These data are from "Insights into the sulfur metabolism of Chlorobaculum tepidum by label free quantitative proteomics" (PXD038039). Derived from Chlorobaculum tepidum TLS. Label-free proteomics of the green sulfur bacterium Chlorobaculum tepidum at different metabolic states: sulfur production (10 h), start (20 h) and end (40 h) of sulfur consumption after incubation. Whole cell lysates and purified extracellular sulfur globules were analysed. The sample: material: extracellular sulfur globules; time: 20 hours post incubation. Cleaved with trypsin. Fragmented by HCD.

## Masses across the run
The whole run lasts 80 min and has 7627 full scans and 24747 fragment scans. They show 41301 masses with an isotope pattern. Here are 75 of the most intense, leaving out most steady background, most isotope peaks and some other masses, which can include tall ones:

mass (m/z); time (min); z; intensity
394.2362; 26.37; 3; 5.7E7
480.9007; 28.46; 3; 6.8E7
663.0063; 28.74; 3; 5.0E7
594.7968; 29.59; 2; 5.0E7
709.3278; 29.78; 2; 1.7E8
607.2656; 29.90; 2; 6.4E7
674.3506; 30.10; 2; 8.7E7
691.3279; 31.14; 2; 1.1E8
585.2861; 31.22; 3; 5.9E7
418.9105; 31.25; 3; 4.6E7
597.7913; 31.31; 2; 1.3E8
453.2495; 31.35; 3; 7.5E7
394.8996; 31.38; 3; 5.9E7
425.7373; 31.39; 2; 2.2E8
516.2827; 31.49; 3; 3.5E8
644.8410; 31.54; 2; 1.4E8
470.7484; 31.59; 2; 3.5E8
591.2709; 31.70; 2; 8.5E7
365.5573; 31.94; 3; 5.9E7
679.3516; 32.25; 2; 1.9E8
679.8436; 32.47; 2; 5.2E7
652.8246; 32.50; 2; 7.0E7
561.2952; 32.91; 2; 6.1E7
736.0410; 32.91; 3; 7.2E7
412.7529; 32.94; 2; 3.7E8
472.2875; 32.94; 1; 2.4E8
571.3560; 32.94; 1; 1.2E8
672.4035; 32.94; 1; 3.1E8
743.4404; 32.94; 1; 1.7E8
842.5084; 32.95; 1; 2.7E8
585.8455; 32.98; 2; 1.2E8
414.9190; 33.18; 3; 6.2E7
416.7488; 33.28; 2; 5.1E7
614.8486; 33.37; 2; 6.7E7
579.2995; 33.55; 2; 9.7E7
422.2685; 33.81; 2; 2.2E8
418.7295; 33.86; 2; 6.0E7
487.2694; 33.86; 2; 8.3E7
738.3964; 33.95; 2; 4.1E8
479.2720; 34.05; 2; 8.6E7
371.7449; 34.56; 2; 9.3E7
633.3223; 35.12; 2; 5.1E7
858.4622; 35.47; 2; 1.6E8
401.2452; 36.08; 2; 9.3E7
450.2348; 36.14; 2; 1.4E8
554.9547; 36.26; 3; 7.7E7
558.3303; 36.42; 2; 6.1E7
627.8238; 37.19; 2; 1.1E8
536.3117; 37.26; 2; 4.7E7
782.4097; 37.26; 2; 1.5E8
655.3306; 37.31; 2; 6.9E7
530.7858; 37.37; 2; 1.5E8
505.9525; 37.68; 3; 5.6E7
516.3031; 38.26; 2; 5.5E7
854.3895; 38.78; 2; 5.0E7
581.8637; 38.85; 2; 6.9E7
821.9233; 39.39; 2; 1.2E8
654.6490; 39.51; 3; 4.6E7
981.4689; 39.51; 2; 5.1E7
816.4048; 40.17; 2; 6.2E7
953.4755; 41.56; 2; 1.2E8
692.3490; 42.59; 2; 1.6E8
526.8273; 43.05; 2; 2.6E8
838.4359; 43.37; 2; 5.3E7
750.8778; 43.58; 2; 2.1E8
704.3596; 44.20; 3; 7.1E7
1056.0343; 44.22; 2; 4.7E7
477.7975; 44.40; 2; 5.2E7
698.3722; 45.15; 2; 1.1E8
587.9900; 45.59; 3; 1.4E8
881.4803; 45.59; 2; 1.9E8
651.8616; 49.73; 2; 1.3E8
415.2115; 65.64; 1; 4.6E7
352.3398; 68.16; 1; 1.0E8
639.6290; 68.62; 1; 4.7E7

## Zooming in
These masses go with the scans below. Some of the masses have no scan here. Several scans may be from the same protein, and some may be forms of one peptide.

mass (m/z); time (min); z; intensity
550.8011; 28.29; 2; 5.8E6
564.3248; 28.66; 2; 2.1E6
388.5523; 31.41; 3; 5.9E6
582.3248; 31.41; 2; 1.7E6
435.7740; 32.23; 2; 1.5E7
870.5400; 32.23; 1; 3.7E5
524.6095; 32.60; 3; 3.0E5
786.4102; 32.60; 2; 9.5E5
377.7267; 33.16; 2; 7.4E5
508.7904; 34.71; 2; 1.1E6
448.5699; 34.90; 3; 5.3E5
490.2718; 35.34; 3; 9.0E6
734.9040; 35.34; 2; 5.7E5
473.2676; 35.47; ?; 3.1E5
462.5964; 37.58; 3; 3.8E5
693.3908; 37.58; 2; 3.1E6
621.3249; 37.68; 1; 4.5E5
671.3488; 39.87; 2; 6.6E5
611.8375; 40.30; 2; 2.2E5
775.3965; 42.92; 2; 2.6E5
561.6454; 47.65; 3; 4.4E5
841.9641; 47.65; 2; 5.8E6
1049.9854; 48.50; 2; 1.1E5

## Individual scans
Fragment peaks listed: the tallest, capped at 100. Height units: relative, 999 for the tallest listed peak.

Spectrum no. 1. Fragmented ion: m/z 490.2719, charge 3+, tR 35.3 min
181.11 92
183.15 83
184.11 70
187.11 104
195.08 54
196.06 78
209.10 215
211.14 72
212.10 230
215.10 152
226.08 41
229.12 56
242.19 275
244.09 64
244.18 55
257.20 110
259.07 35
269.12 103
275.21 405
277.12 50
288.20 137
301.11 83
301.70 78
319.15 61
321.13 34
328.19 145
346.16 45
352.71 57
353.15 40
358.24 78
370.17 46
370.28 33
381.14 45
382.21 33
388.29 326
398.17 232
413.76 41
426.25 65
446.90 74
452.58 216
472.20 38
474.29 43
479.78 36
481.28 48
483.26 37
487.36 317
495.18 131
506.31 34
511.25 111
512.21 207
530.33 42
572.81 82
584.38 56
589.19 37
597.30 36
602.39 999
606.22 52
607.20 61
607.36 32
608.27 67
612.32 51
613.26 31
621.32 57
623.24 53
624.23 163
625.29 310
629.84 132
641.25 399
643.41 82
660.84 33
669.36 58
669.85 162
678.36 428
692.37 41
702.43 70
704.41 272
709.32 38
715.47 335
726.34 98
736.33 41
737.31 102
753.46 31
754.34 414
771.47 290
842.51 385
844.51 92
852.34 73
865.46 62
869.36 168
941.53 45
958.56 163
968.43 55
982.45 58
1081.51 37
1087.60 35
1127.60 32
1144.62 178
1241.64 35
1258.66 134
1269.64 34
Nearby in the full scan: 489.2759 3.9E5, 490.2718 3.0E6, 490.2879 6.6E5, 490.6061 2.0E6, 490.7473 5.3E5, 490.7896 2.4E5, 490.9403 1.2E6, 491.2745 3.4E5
Peaks accounted for: {"602.39": "y5+", "678.36": "y12++", "754.34": "b7+", "275.21": "y2+", "641.25": "PNGENE internal", "715.47": "y6+", "388.29": "y3+", "487.36": "y4+", "625.29": "b6+", "242.19": "LK internal", "398.17": "PNGE internal", "212.10": "PN internal", "452.58": "y12+++", "512.21": "PNGEN internal", "1144.62": "y10+", "958.56": "y8+", "669.85": "y12-NH3++", "215.10": "DV internal", "328.19": "LDV internal", "1258.66": "y11+", "629.84": "y11++", "511.25": "b5+", "257.20": "y2-H2O+", "187.11": "DV-CO internal", "269.12": "PNG internal", "737.31": "b7-NH3+", "726.34": "a7+", "844.51": "y7+", "301.11": "NGE internal", "183.15": "a2+", "572.81": "y10++", "358.24": "y6++", "301.70": "y5++", "211.14": "b2+", "184.11": "PN-CO internal", "608.27": "b6-NH3+", "244.09": "EN internal", "982.45": "b9+", "669.36": "y12-H2O++", "621.32": "y11-NH3++", "229.12": "LD internal", "584.38": "y5-H2O+", "244.18": "y4++", "941.53": "y8-NH3+", "226.08": "EN-H2O internal", "413.76": "y7-H2O++", "736.33": "b7-H2O+", "472.20": "NELD internal", "1081.51": "b10+", "483.26": "a5+", "479.78": "y8++", "597.30": "a6+", "1241.64": "y11-NH3+", "1087.60": "y9+", "370.28": "y3-H2O+", "382.21": "b4+", "1127.60": "y10-NH3+"}
Best match: IPNGENELDVLKK (confidence 0.99)
Source protein: DUF4295 domain-containing protein (CT1041, Q8KDK6)

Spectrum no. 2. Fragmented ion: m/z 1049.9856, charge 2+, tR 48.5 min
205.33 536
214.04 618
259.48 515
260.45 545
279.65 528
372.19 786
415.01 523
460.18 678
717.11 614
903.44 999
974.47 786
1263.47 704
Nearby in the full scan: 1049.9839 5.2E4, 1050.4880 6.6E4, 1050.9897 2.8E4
Peaks accounted for: {"903.44": "y8+", "372.19": "b3+", "974.47": "y9+"}
Best match: (-17.03)-QFLLM(+15.99)DTGGYAPENDTLSK (confidence 0.60)
Source protein: GTPase Der (der, Q8KBK3), if the peptide is right

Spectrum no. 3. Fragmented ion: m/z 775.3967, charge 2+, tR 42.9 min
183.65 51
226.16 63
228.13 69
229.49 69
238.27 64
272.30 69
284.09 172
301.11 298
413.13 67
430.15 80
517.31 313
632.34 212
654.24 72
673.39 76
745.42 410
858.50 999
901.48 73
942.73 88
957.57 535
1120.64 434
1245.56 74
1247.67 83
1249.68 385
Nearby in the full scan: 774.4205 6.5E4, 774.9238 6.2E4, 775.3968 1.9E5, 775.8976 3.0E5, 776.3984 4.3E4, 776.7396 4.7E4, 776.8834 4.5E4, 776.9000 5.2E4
Peaks accounted for: {"858.50": "y8+", "957.57": "y9+", "1120.64": "y10+", "745.42": "y7+", "1249.68": "y11+", "517.31": "y5+", "301.11": "b3+", "632.34": "y6+", "284.09": "b3-NH3+", "430.15": "b4+", "1245.56": "b12-NH3+", "413.13": "b4-NH3+"}
Best match: NGEEYVLIDTAGLR (confidence 0.99)
Source protein: GTPase Der (der, Q8KBK3)

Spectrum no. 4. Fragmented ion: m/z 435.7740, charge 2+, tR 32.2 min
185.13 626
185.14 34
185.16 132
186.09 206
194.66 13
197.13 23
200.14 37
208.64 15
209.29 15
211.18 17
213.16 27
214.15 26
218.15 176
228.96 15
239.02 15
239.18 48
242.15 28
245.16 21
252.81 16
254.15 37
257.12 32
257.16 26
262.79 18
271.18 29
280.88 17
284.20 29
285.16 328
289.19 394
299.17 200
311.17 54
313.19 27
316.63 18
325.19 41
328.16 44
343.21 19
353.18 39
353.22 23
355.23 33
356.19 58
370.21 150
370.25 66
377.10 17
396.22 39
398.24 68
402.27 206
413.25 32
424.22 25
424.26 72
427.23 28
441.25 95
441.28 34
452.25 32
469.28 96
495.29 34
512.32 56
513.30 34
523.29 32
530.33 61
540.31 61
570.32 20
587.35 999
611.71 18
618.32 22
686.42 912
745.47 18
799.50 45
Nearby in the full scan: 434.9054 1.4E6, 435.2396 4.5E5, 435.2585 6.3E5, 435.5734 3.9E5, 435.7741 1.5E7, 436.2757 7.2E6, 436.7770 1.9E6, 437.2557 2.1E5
Peaks accounted for: {"587.35": "y6+", "686.42": "y7+", "185.13": "b2+", "289.19": "y3+", "285.16": "VGQ internal", "186.09": "GQ internal", "402.27": "y4+", "299.17": "GQI internal", "218.15": "y2+", "370.21": "GQIA internal", "185.16": "LV-CO internal", "469.28": "b5+", "398.24": "LVGQ internal", "530.33": "y5+", "799.50": "y8+", "200.14": "y2-H2O+", "441.28": "a5+", "513.30": "y5-NH3+", "452.25": "b5-NH3+", "271.18": "y3-H2O+", "284.20": "b3+", "242.15": "QI internal", "213.16": "LV internal", "313.19": "QIA internal", "214.15": "QI-CO internal", "570.32": "y6-NH3+"}
Best match: ALVGQIAAK (confidence 0.99)
Source protein: Large ribosomal subunit protein uL6 (rplF, Q8KAI6)

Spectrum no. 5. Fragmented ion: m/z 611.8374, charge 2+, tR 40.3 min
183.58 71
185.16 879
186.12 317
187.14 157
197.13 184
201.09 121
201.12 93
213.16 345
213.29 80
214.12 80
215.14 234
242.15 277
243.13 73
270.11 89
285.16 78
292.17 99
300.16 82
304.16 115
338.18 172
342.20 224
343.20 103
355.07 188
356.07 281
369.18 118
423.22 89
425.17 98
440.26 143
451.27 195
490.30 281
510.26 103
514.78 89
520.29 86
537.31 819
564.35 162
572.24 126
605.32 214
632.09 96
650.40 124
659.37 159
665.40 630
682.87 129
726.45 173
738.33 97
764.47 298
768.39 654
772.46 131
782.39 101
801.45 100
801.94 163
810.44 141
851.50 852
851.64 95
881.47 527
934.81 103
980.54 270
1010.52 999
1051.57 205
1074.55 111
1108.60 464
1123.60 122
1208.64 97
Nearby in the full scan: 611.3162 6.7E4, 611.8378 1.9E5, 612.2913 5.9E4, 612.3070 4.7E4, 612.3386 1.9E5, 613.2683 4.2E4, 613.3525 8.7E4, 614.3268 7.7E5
Peaks accounted for: {"1010.52": "y8+", "185.16": "a2+", "768.39": "y6+", "881.47": "y7+", "213.16": "b2+", "490.30": "y4+", "342.20": "b3+", "605.32": "y5+", "1123.60": "y9+"}
Best match: VIELYDTTLR (confidence 0.99)
Source protein: Citramalate synthase (leuA-1, Q8KES0)
Probable second peptide in the scan: LGAESVTILYR (2+, m/z 611.35): b3+ 242.15, y2+ 338.18, y3+ 451.27, y4+ 564.35, y5+ 665.40, y6+ 764.47, y7+ 851.50, y8+ 980.54, y9+ 1051.57, y10+ 1108.60

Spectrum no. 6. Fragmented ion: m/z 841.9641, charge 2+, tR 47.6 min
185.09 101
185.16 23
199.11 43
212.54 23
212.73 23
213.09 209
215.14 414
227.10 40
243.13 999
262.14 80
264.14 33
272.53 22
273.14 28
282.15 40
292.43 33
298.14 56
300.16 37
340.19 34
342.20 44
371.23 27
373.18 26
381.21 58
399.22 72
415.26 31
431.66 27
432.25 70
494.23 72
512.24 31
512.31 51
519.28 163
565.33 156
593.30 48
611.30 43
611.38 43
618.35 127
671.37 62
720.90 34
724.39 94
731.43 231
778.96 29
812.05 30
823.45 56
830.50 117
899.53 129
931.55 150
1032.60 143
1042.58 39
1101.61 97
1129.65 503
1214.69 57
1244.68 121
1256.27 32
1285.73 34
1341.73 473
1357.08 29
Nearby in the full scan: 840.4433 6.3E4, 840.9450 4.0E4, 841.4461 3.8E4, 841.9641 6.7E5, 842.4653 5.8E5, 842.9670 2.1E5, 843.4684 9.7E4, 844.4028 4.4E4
Peaks accounted for: {"243.13": "b2+", "1129.65": "y11+", "1341.73": "y13+", "215.14": "a2+", "731.43": "y7+", "213.09": "PD internal", "519.28": "y5+", "565.33": "y11++", "931.55": "y9+", "1032.60": "y10+", "618.35": "y6+", "1244.68": "y12+", "830.50": "y8+", "185.09": "PD-CO internal", "262.14": "y2+", "399.22": "PTTV internal", "432.25": "y4+", "671.37": "y13++", "512.31": "PTTVL internal", "342.20": "b3+", "199.11": "PT internal", "611.30": "PDPTTV internal", "611.38": "PTTVLV internal", "282.15": "PTT-H2O internal", "300.16": "PTT internal", "720.90": "y14++", "415.26": "TTVL internal", "512.24": "PDPTT internal", "373.18": "SGID internal"}
Best match: IEVPDPTTVLVSGIDK (confidence 0.99)
Source protein: Large ribosomal subunit protein uL6 (rplF, Q8KAI6)

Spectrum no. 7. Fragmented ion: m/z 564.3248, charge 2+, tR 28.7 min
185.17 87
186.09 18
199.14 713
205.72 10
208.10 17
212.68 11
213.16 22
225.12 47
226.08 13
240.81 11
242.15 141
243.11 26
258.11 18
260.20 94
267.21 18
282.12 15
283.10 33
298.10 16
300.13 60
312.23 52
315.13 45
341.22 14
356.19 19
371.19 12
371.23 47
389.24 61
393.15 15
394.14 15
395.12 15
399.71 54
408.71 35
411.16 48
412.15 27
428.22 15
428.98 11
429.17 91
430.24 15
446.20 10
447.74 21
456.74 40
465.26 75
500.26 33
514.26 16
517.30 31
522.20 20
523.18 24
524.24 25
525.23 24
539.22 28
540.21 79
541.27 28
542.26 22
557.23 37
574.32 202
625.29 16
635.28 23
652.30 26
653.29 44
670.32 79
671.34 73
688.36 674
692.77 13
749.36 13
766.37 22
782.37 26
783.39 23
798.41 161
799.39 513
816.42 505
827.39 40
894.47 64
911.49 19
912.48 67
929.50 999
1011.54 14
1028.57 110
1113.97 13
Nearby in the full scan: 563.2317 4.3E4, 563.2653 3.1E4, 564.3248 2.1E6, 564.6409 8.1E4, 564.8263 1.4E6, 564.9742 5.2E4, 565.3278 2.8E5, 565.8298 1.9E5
Peaks accounted for: {"929.50": "y8+", "199.14": "b2+", "688.36": "y6+", "799.39": "y7-NH3+", "816.42": "y7+", "574.32": "y5+", "798.41": "y7-H2O+", "242.15": "IQ internal", "1028.57": "y9+", "260.20": "y2+", "429.17": "NGQE internal", "185.17": "VI-CO internal", "465.26": "y8++", "671.34": "y6-NH3+", "912.48": "y8-NH3+", "389.24": "y3+", "300.13": "QNG internal", "399.71": "y7-H2O++", "312.23": "b3+", "371.23": "y3-H2O+", "315.13": "GQE internal", "456.74": "y8-NH3++", "408.71": "y7++", "517.30": "y4+", "243.11": "QN internal", "213.16": "VI internal", "356.19": "IQN internal", "911.49": "y8-H2O+", "186.09": "GQ internal", "258.11": "QE internal", "428.22": "GQEI internal", "341.22": "VIQ internal", "1011.54": "y9-NH3+", "371.19": "QEI internal"}
Best match: VVIQNGQEIK (confidence 0.99)
Source protein: Citramalate synthase (leuA-1, Q8KES0)

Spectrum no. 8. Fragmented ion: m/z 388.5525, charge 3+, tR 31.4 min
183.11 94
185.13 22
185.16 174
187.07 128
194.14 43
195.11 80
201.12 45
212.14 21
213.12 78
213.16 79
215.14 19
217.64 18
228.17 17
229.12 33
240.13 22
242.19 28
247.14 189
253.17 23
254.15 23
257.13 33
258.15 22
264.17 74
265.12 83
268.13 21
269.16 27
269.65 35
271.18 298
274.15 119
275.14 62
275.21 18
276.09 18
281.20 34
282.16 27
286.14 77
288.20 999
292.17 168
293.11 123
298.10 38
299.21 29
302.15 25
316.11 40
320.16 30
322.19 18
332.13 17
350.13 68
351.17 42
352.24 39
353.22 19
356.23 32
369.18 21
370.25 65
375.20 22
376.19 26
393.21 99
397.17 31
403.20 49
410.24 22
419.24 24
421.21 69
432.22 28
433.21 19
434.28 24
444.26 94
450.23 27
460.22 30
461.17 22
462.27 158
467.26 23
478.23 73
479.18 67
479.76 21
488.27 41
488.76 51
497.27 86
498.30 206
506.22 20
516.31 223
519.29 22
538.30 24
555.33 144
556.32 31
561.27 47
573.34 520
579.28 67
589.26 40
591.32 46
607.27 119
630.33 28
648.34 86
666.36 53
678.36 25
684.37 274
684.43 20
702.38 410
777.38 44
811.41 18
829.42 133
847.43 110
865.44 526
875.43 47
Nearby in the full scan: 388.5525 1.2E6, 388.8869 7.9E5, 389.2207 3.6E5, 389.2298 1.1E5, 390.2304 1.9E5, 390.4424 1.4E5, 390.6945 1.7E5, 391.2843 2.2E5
Peaks accounted for: {"288.20": "y2+", "865.44": "y7+", "573.34": "y5+", "702.38": "y6+", "271.18": "y2-NH3+", "684.37": "y6-H2O+", "516.31": "y4+", "498.30": "y4-H2O+", "185.16": "VI-CO internal", "292.17": "KY internal", "462.27": "b4+", "555.33": "y5-H2O+", "187.07": "EG internal", "293.11": "YE internal", "847.43": "y7-H2O+", "444.26": "b4-H2O+", "648.34": "b6+", "497.27": "y8++", "265.12": "YE-CO internal", "213.16": "VI internal", "286.14": "GEV internal", "264.17": "KY-CO internal", "478.23": "KYEG internal", "421.21": "KYE internal", "350.13": "YEG internal", "479.18": "YEGE internal", "370.25": "y3-NH3+", "488.76": "y8-NH3++", "403.20": "KYE-H2O internal", "591.32": "b5+", "201.12": "EV-CO internal", "777.38": "b7+", "194.14": "y3++", "488.27": "y8-H2O++", "316.11": "EGE internal", "298.10": "EGE-H2O internal", "281.20": "b3-H2O+", "229.12": "EV internal", "299.21": "b3+", "242.19": "IK internal", "630.33": "b6-H2O+", "434.28": "a4+", "268.13": "GEV-H2O internal", "332.13": "YEG-H2O internal"}
Best match: GIKYEGEVIR (confidence 0.99)
Source protein: Large ribosomal subunit protein uL6 (rplF, Q8KAI6)

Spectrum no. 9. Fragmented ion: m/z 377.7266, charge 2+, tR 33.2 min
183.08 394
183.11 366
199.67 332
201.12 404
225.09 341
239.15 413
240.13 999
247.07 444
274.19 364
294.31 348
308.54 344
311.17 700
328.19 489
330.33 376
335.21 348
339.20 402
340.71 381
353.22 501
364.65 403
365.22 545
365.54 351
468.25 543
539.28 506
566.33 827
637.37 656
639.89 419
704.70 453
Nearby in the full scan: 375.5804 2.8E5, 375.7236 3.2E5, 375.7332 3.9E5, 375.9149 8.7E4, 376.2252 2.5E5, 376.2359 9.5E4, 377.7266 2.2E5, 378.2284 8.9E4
Peaks accounted for: nothing assigned
Best match: unknown

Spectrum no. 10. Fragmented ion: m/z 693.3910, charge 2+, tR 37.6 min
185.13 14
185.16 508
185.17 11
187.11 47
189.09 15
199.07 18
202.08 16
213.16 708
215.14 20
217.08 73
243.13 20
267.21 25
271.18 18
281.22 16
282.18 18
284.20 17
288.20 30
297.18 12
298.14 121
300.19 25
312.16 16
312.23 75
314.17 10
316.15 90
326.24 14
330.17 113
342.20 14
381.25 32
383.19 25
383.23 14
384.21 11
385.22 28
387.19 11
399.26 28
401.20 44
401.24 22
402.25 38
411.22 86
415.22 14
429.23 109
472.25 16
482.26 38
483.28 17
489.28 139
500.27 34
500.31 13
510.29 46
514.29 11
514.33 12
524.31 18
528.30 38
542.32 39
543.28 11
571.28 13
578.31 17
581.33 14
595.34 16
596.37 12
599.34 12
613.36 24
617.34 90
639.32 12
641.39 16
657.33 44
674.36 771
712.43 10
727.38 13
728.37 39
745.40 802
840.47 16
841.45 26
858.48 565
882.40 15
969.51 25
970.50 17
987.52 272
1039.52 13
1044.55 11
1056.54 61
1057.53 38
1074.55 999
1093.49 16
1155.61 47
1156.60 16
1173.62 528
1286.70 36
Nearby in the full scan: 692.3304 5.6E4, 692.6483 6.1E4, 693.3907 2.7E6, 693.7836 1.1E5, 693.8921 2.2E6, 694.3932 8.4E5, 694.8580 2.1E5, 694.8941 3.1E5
Peaks accounted for: {"1074.55": "y10+", "745.40": "y7+", "674.36": "y6+", "213.16": "b2+", "858.48": "y8+", "1173.62": "y11+", "185.16": "a2+", "987.52": "y9+", "489.28": "y4+", "298.14": "VSE-H2O internal", "330.17": "SEL internal", "429.23": "LVSE internal", "316.15": "VSE internal", "617.34": "y5+", "312.23": "b3+", "217.08": "SE internal", "1056.54": "y10-H2O+", "1155.61": "y11-H2O+", "187.11": "VS internal", "510.29": "b5-H2O+", "401.20": "SELA internal", "657.33": "y6-NH3+", "728.37": "y7-NH3+", "402.25": "y3+", "528.30": "b5+", "1057.53": "y10-NH3+", "1286.70": "y12+", "381.25": "b4-H2O+", "288.20": "y2+", "399.26": "b4+", "385.22": "y3-NH3+", "841.45": "y8-NH3+", "969.51": "y9-H2O+", "300.19": "LVS internal", "215.14": "EL-CO internal", "243.13": "EL internal", "271.18": "y2-NH3+", "282.18": "LVS-H2O internal", "199.07": "SE-H2O internal", "578.31": "y11-H2O++", "970.50": "y9-NH3+", "312.16": "SEL-H2O internal", "1156.60": "y11-NH3+", "202.08": "SN internal", "472.25": "y4-NH3+", "641.39": "b6+", "840.47": "y8-H2O+", "189.09": "SE-CO internal", "185.13": "LA internal", "500.31": "a5+", "727.38": "y7-H2O+", "712.43": "b7+", "314.17": "ELA internal"}
Best match: VLVSELAGQSNIR (confidence 0.99)
Source protein: Citramalate synthase (leuA-1, Q8KES0)

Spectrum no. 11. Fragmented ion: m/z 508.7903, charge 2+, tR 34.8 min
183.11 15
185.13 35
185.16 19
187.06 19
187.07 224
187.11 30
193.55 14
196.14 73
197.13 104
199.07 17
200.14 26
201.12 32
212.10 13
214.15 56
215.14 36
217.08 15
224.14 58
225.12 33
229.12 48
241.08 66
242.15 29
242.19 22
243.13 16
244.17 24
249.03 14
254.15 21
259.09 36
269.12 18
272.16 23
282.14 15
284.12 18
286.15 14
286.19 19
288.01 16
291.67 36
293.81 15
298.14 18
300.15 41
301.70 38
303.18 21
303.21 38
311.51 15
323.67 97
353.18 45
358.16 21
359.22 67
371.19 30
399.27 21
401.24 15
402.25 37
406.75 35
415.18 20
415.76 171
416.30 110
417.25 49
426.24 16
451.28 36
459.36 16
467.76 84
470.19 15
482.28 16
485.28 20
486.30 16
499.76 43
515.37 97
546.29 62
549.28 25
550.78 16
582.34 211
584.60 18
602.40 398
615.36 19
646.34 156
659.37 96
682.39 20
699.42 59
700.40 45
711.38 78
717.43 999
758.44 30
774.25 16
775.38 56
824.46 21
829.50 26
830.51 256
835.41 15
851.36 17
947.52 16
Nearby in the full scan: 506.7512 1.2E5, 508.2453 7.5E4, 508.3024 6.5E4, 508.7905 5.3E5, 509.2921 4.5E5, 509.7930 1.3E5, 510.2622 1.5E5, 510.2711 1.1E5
Peaks accounted for: {"717.43": "y6+", "602.40": "y5+", "830.51": "y7+", "187.07": "b2+", "415.76": "y7++", "416.30": "y3+", "515.37": "y4+", "359.22": "y6++", "699.42": "y6-H2O+", "229.12": "ID internal", "700.40": "y6-NH3+", "300.15": "b3+", "301.70": "y5++", "303.21": "y2+", "451.28": "y8++", "185.13": "AI internal", "406.75": "y7-H2O++", "201.12": "ID-CO internal", "187.11": "SV internal", "272.16": "a3+", "242.19": "LK internal", "399.27": "y3-NH3+", "415.18": "b4+", "286.19": "y2-NH3+", "282.14": "b3-H2O+"}
Best match: DAIDSVLKR (confidence 0.99)
Source protein: GTPase Der (der, Q8KBK3)

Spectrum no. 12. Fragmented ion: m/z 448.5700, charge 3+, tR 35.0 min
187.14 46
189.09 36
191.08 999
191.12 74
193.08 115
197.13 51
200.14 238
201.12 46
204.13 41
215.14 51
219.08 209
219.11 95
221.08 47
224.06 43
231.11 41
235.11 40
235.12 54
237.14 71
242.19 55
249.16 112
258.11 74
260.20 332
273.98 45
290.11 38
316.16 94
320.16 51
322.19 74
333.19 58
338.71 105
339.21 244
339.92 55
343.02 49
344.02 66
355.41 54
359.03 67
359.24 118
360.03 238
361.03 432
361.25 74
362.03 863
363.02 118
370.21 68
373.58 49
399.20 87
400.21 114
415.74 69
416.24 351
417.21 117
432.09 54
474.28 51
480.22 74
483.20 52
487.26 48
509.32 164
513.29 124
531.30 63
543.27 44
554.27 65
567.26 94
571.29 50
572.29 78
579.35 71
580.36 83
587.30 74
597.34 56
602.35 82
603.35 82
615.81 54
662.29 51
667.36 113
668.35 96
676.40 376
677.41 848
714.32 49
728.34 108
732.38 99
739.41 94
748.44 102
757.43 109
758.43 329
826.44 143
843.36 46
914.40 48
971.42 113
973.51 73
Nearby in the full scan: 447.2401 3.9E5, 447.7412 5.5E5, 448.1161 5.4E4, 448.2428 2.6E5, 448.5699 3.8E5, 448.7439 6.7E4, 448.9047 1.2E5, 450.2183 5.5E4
Peaks accounted for: {"260.20": "y2+", "826.44": "y7+", "739.41": "y6+", "602.35": "y5+", "587.30": "y10++", "973.51": "y8+", "370.21": "y6++", "242.19": "y2-H2O+", "615.81": "y11++", "487.26": "y8++"}
Best match: LGAEFSHVQDLK (confidence 0.90)
Source protein: Citramalate synthase (leuA-1, Q8KES0)

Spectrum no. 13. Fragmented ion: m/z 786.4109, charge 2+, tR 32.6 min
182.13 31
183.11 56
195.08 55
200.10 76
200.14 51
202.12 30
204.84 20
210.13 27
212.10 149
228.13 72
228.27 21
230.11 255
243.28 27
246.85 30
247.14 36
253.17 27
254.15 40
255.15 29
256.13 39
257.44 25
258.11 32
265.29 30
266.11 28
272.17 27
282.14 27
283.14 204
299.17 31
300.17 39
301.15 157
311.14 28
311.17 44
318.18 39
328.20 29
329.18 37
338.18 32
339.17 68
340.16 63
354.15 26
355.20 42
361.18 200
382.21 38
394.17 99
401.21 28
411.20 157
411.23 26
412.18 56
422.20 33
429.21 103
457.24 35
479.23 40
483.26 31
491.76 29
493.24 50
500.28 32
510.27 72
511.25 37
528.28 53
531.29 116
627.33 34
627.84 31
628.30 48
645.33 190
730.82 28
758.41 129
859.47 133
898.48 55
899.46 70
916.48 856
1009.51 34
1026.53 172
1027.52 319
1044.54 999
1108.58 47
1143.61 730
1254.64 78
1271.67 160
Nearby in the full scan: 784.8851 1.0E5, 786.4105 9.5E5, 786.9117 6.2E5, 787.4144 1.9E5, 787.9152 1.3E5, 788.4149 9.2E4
Peaks accounted for: {"1044.54": "y10+", "916.48": "y9+", "1143.61": "y11+", "1027.52": "y10-NH3+", "230.11": "TQ internal", "283.14": "b4-H2O+", "361.18": "y3+", "645.33": "y6+", "1026.53": "y10-H2O+", "1271.67": "y12+", "411.20": "b5-H2O+", "301.15": "b4+", "212.10": "TQ-H2O internal", "859.47": "y8+", "758.41": "y7+", "531.29": "y5+", "429.21": "b5+", "1254.64": "y12-NH3+", "200.10": "b3+", "510.27": "b6-H2O+", "228.13": "QV internal", "899.46": "y9-NH3+", "412.18": "b5-NH3+", "898.48": "y9-H2O+", "528.28": "b6+", "200.14": "QV-CO internal", "628.30": "y6-NH3+", "311.17": "TQV-H2O internal", "511.25": "b6-NH3+", "329.18": "TQV internal", "457.24": "y4-NH3+", "500.28": "a6+", "202.12": "TQ-CO internal", "401.21": "a5+"}
Best match: AGATQVQGTINGIGER (confidence 0.99)
Source protein: Citramalate synthase (leuA-1, Q8KES0)

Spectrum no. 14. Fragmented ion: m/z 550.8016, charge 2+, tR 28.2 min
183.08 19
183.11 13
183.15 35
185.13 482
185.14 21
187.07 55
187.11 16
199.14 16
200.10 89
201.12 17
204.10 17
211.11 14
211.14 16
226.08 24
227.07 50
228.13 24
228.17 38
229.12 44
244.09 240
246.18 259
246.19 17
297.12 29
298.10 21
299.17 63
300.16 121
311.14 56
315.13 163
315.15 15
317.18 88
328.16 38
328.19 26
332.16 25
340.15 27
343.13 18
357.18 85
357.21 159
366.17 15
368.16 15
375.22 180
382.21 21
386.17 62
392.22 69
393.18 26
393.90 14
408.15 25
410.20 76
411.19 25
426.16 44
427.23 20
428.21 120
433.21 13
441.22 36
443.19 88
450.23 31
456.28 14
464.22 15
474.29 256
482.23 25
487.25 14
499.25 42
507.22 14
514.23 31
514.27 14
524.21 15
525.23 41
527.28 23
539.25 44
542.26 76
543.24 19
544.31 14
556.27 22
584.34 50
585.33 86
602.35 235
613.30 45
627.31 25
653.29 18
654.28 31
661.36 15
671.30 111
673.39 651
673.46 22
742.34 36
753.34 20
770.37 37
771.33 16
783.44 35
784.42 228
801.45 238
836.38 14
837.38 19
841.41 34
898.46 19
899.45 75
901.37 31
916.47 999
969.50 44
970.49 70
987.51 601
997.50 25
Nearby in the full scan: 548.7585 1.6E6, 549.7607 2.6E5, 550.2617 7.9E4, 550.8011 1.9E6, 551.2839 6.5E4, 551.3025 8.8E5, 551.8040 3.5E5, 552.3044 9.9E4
Peaks accounted for: {"916.47": "y8+", "673.39": "y6+", "987.51": "y9+", "185.13": "b2+", "246.18": "y2+", "474.29": "y4+", "244.09": "DQ internal", "801.45": "y7+", "602.35": "y5+", "784.42": "y7-NH3+", "375.22": "y3+", "315.13": "ADQ internal", "357.21": "y3-H2O+", "300.16": "b3+", "428.21": "b4+", "200.10": "QA internal", "443.19": "DQAQ internal", "585.33": "y5-NH3+", "357.18": "QVE internal", "410.20": "b4-H2O+", "899.45": "y8-NH3+", "970.49": "y9-NH3+", "392.22": "y7-H2O++", "299.17": "AQV internal", "386.17": "ADQA internal", "187.07": "AD internal", "584.34": "y5-H2O+", "969.50": "y9-H2O+", "229.12": "VE internal", "499.25": "b5+", "328.16": "QAQ internal", "228.17": "y2-H2O+", "783.44": "y7-H2O+", "450.23": "y8-NH3++", "328.19": "VEV internal", "411.19": "b4-NH3+", "627.31": "b6+", "482.23": "b5-NH3+", "228.13": "QV internal", "427.23": "QAQV internal", "898.46": "y8-H2O+", "201.12": "VE-CO internal", "211.11": "VE-H2O internal", "456.28": "y4-H2O+"}
Best match: LADQAQVEVK (confidence 0.99)
Source protein: Large ribosomal subunit protein uL6 (rplF, Q8KAI6)

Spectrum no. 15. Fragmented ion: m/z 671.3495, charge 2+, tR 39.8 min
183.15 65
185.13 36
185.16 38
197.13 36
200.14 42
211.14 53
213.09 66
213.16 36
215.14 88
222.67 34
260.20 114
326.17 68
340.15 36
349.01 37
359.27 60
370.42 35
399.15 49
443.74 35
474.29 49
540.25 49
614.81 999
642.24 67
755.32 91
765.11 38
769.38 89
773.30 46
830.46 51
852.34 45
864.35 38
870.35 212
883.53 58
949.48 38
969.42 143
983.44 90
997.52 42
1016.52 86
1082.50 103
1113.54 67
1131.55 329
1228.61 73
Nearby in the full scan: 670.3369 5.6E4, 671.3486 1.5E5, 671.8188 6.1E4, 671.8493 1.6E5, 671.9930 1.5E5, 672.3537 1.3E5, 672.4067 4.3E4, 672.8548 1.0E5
Compared with scan 1, this peptide measures about 127.11 Da lighter. Shared peaks include scan 1's b2+. Moved by the same mass, divided by the ion's charge: that scan's y11+ to 1131.55 (y10+ here), y12++ to 614.81 (y11++ here).
Peaks accounted for: {"614.81": "y11++", "1131.55": "y10+", "260.20": "y2+", "1082.50": "b10+", "755.32": "b7+", "983.44": "b9+", "1016.52": "y9+", "1228.61": "y11+", "326.17": "b3+", "642.24": "PN(+0.98)GENE internal", "1113.54": "y10-H2O+", "213.09": "PN(+0.98) internal", "183.15": "a2+", "359.27": "y3+", "211.14": "b2+", "830.46": "y7+", "474.29": "y4+", "399.15": "PN(+0.98)GE internal", "185.16": "VL-CO internal", "213.16": "VL internal"}
Best match: IPN(+0.98)GENELDVLK (confidence 0.99)
Source protein: DUF4295 domain-containing protein (CT1041, Q8KDK6)

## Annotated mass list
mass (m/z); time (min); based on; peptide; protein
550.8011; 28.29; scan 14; LADQAQVEVK; rplF
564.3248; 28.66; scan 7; VVIQNGQEIK; leuA-1
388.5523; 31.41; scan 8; GIKYEGEVIR; rplF
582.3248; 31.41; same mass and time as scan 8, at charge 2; GIKYEGEVIR; rplF
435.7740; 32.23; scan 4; ALVGQIAAK; rplF
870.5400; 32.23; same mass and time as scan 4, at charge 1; ALVGQIAAK; rplF
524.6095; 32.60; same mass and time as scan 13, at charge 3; AGATQVQGTINGIGER; leuA-1
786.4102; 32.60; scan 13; AGATQVQGTINGIGER; leuA-1
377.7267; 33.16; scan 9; unknown; -
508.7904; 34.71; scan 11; DAIDSVLKR; der
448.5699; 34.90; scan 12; LGAEFSHVQDLK; leuA-1
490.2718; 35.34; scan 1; IPNGENELDVLKK; DUF4295 domain-containing protein (Q8KDK6)
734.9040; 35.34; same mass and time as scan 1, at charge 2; IPNGENELDVLKK; DUF4295 domain-containing protein (Q8KDK6)
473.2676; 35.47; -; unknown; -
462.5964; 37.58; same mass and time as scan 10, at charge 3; VLVSELAGQSNIR; leuA-1
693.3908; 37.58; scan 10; VLVSELAGQSNIR; leuA-1
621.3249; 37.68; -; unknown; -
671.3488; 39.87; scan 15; IPN(+0.98)GENELDVLK; DUF4295 domain-containing protein (Q8KDK6)
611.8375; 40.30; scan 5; VIELYDTTLR; leuA-1
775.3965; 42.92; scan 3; NGEEYVLIDTAGLR; der
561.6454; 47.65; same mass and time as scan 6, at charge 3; IEVPDPTTVLVSGIDK; rplF
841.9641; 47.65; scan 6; IEVPDPTTVLVSGIDK; rplF
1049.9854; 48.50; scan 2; (-17.03)-QFLLM(+15.99)DTGGYAPENDTLSK (uncertain); der, if the peptide is right

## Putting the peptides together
- Scans 1 and 15: 2 peptides of DUF4295 domain-containing protein (CT1041, Q8KDK6). These scans cover residues 44-56 of its 63 residues.
- Scans 3 and 11: 2 peptides of GTPase Der (der, Q8KBK3). These scans cover residues 214-236 of its 437 residues. Scan 2 may belong here too.
- Scans 4, 6, 8 and 14: 4 peptides of Large ribosomal subunit protein uL6 (rplF, Q8KAI6). These scans cover residues 11-20, 123-147 and 161-170 of its 179 residues.
- Scans 5, 7, 10, 12 and 13: 5 peptides of Citramalate synthase (leuA-1, Q8KES0). These scans cover residues 2-11, 222-237, 254-265, 326-338 and 401-410 of its 534 residues.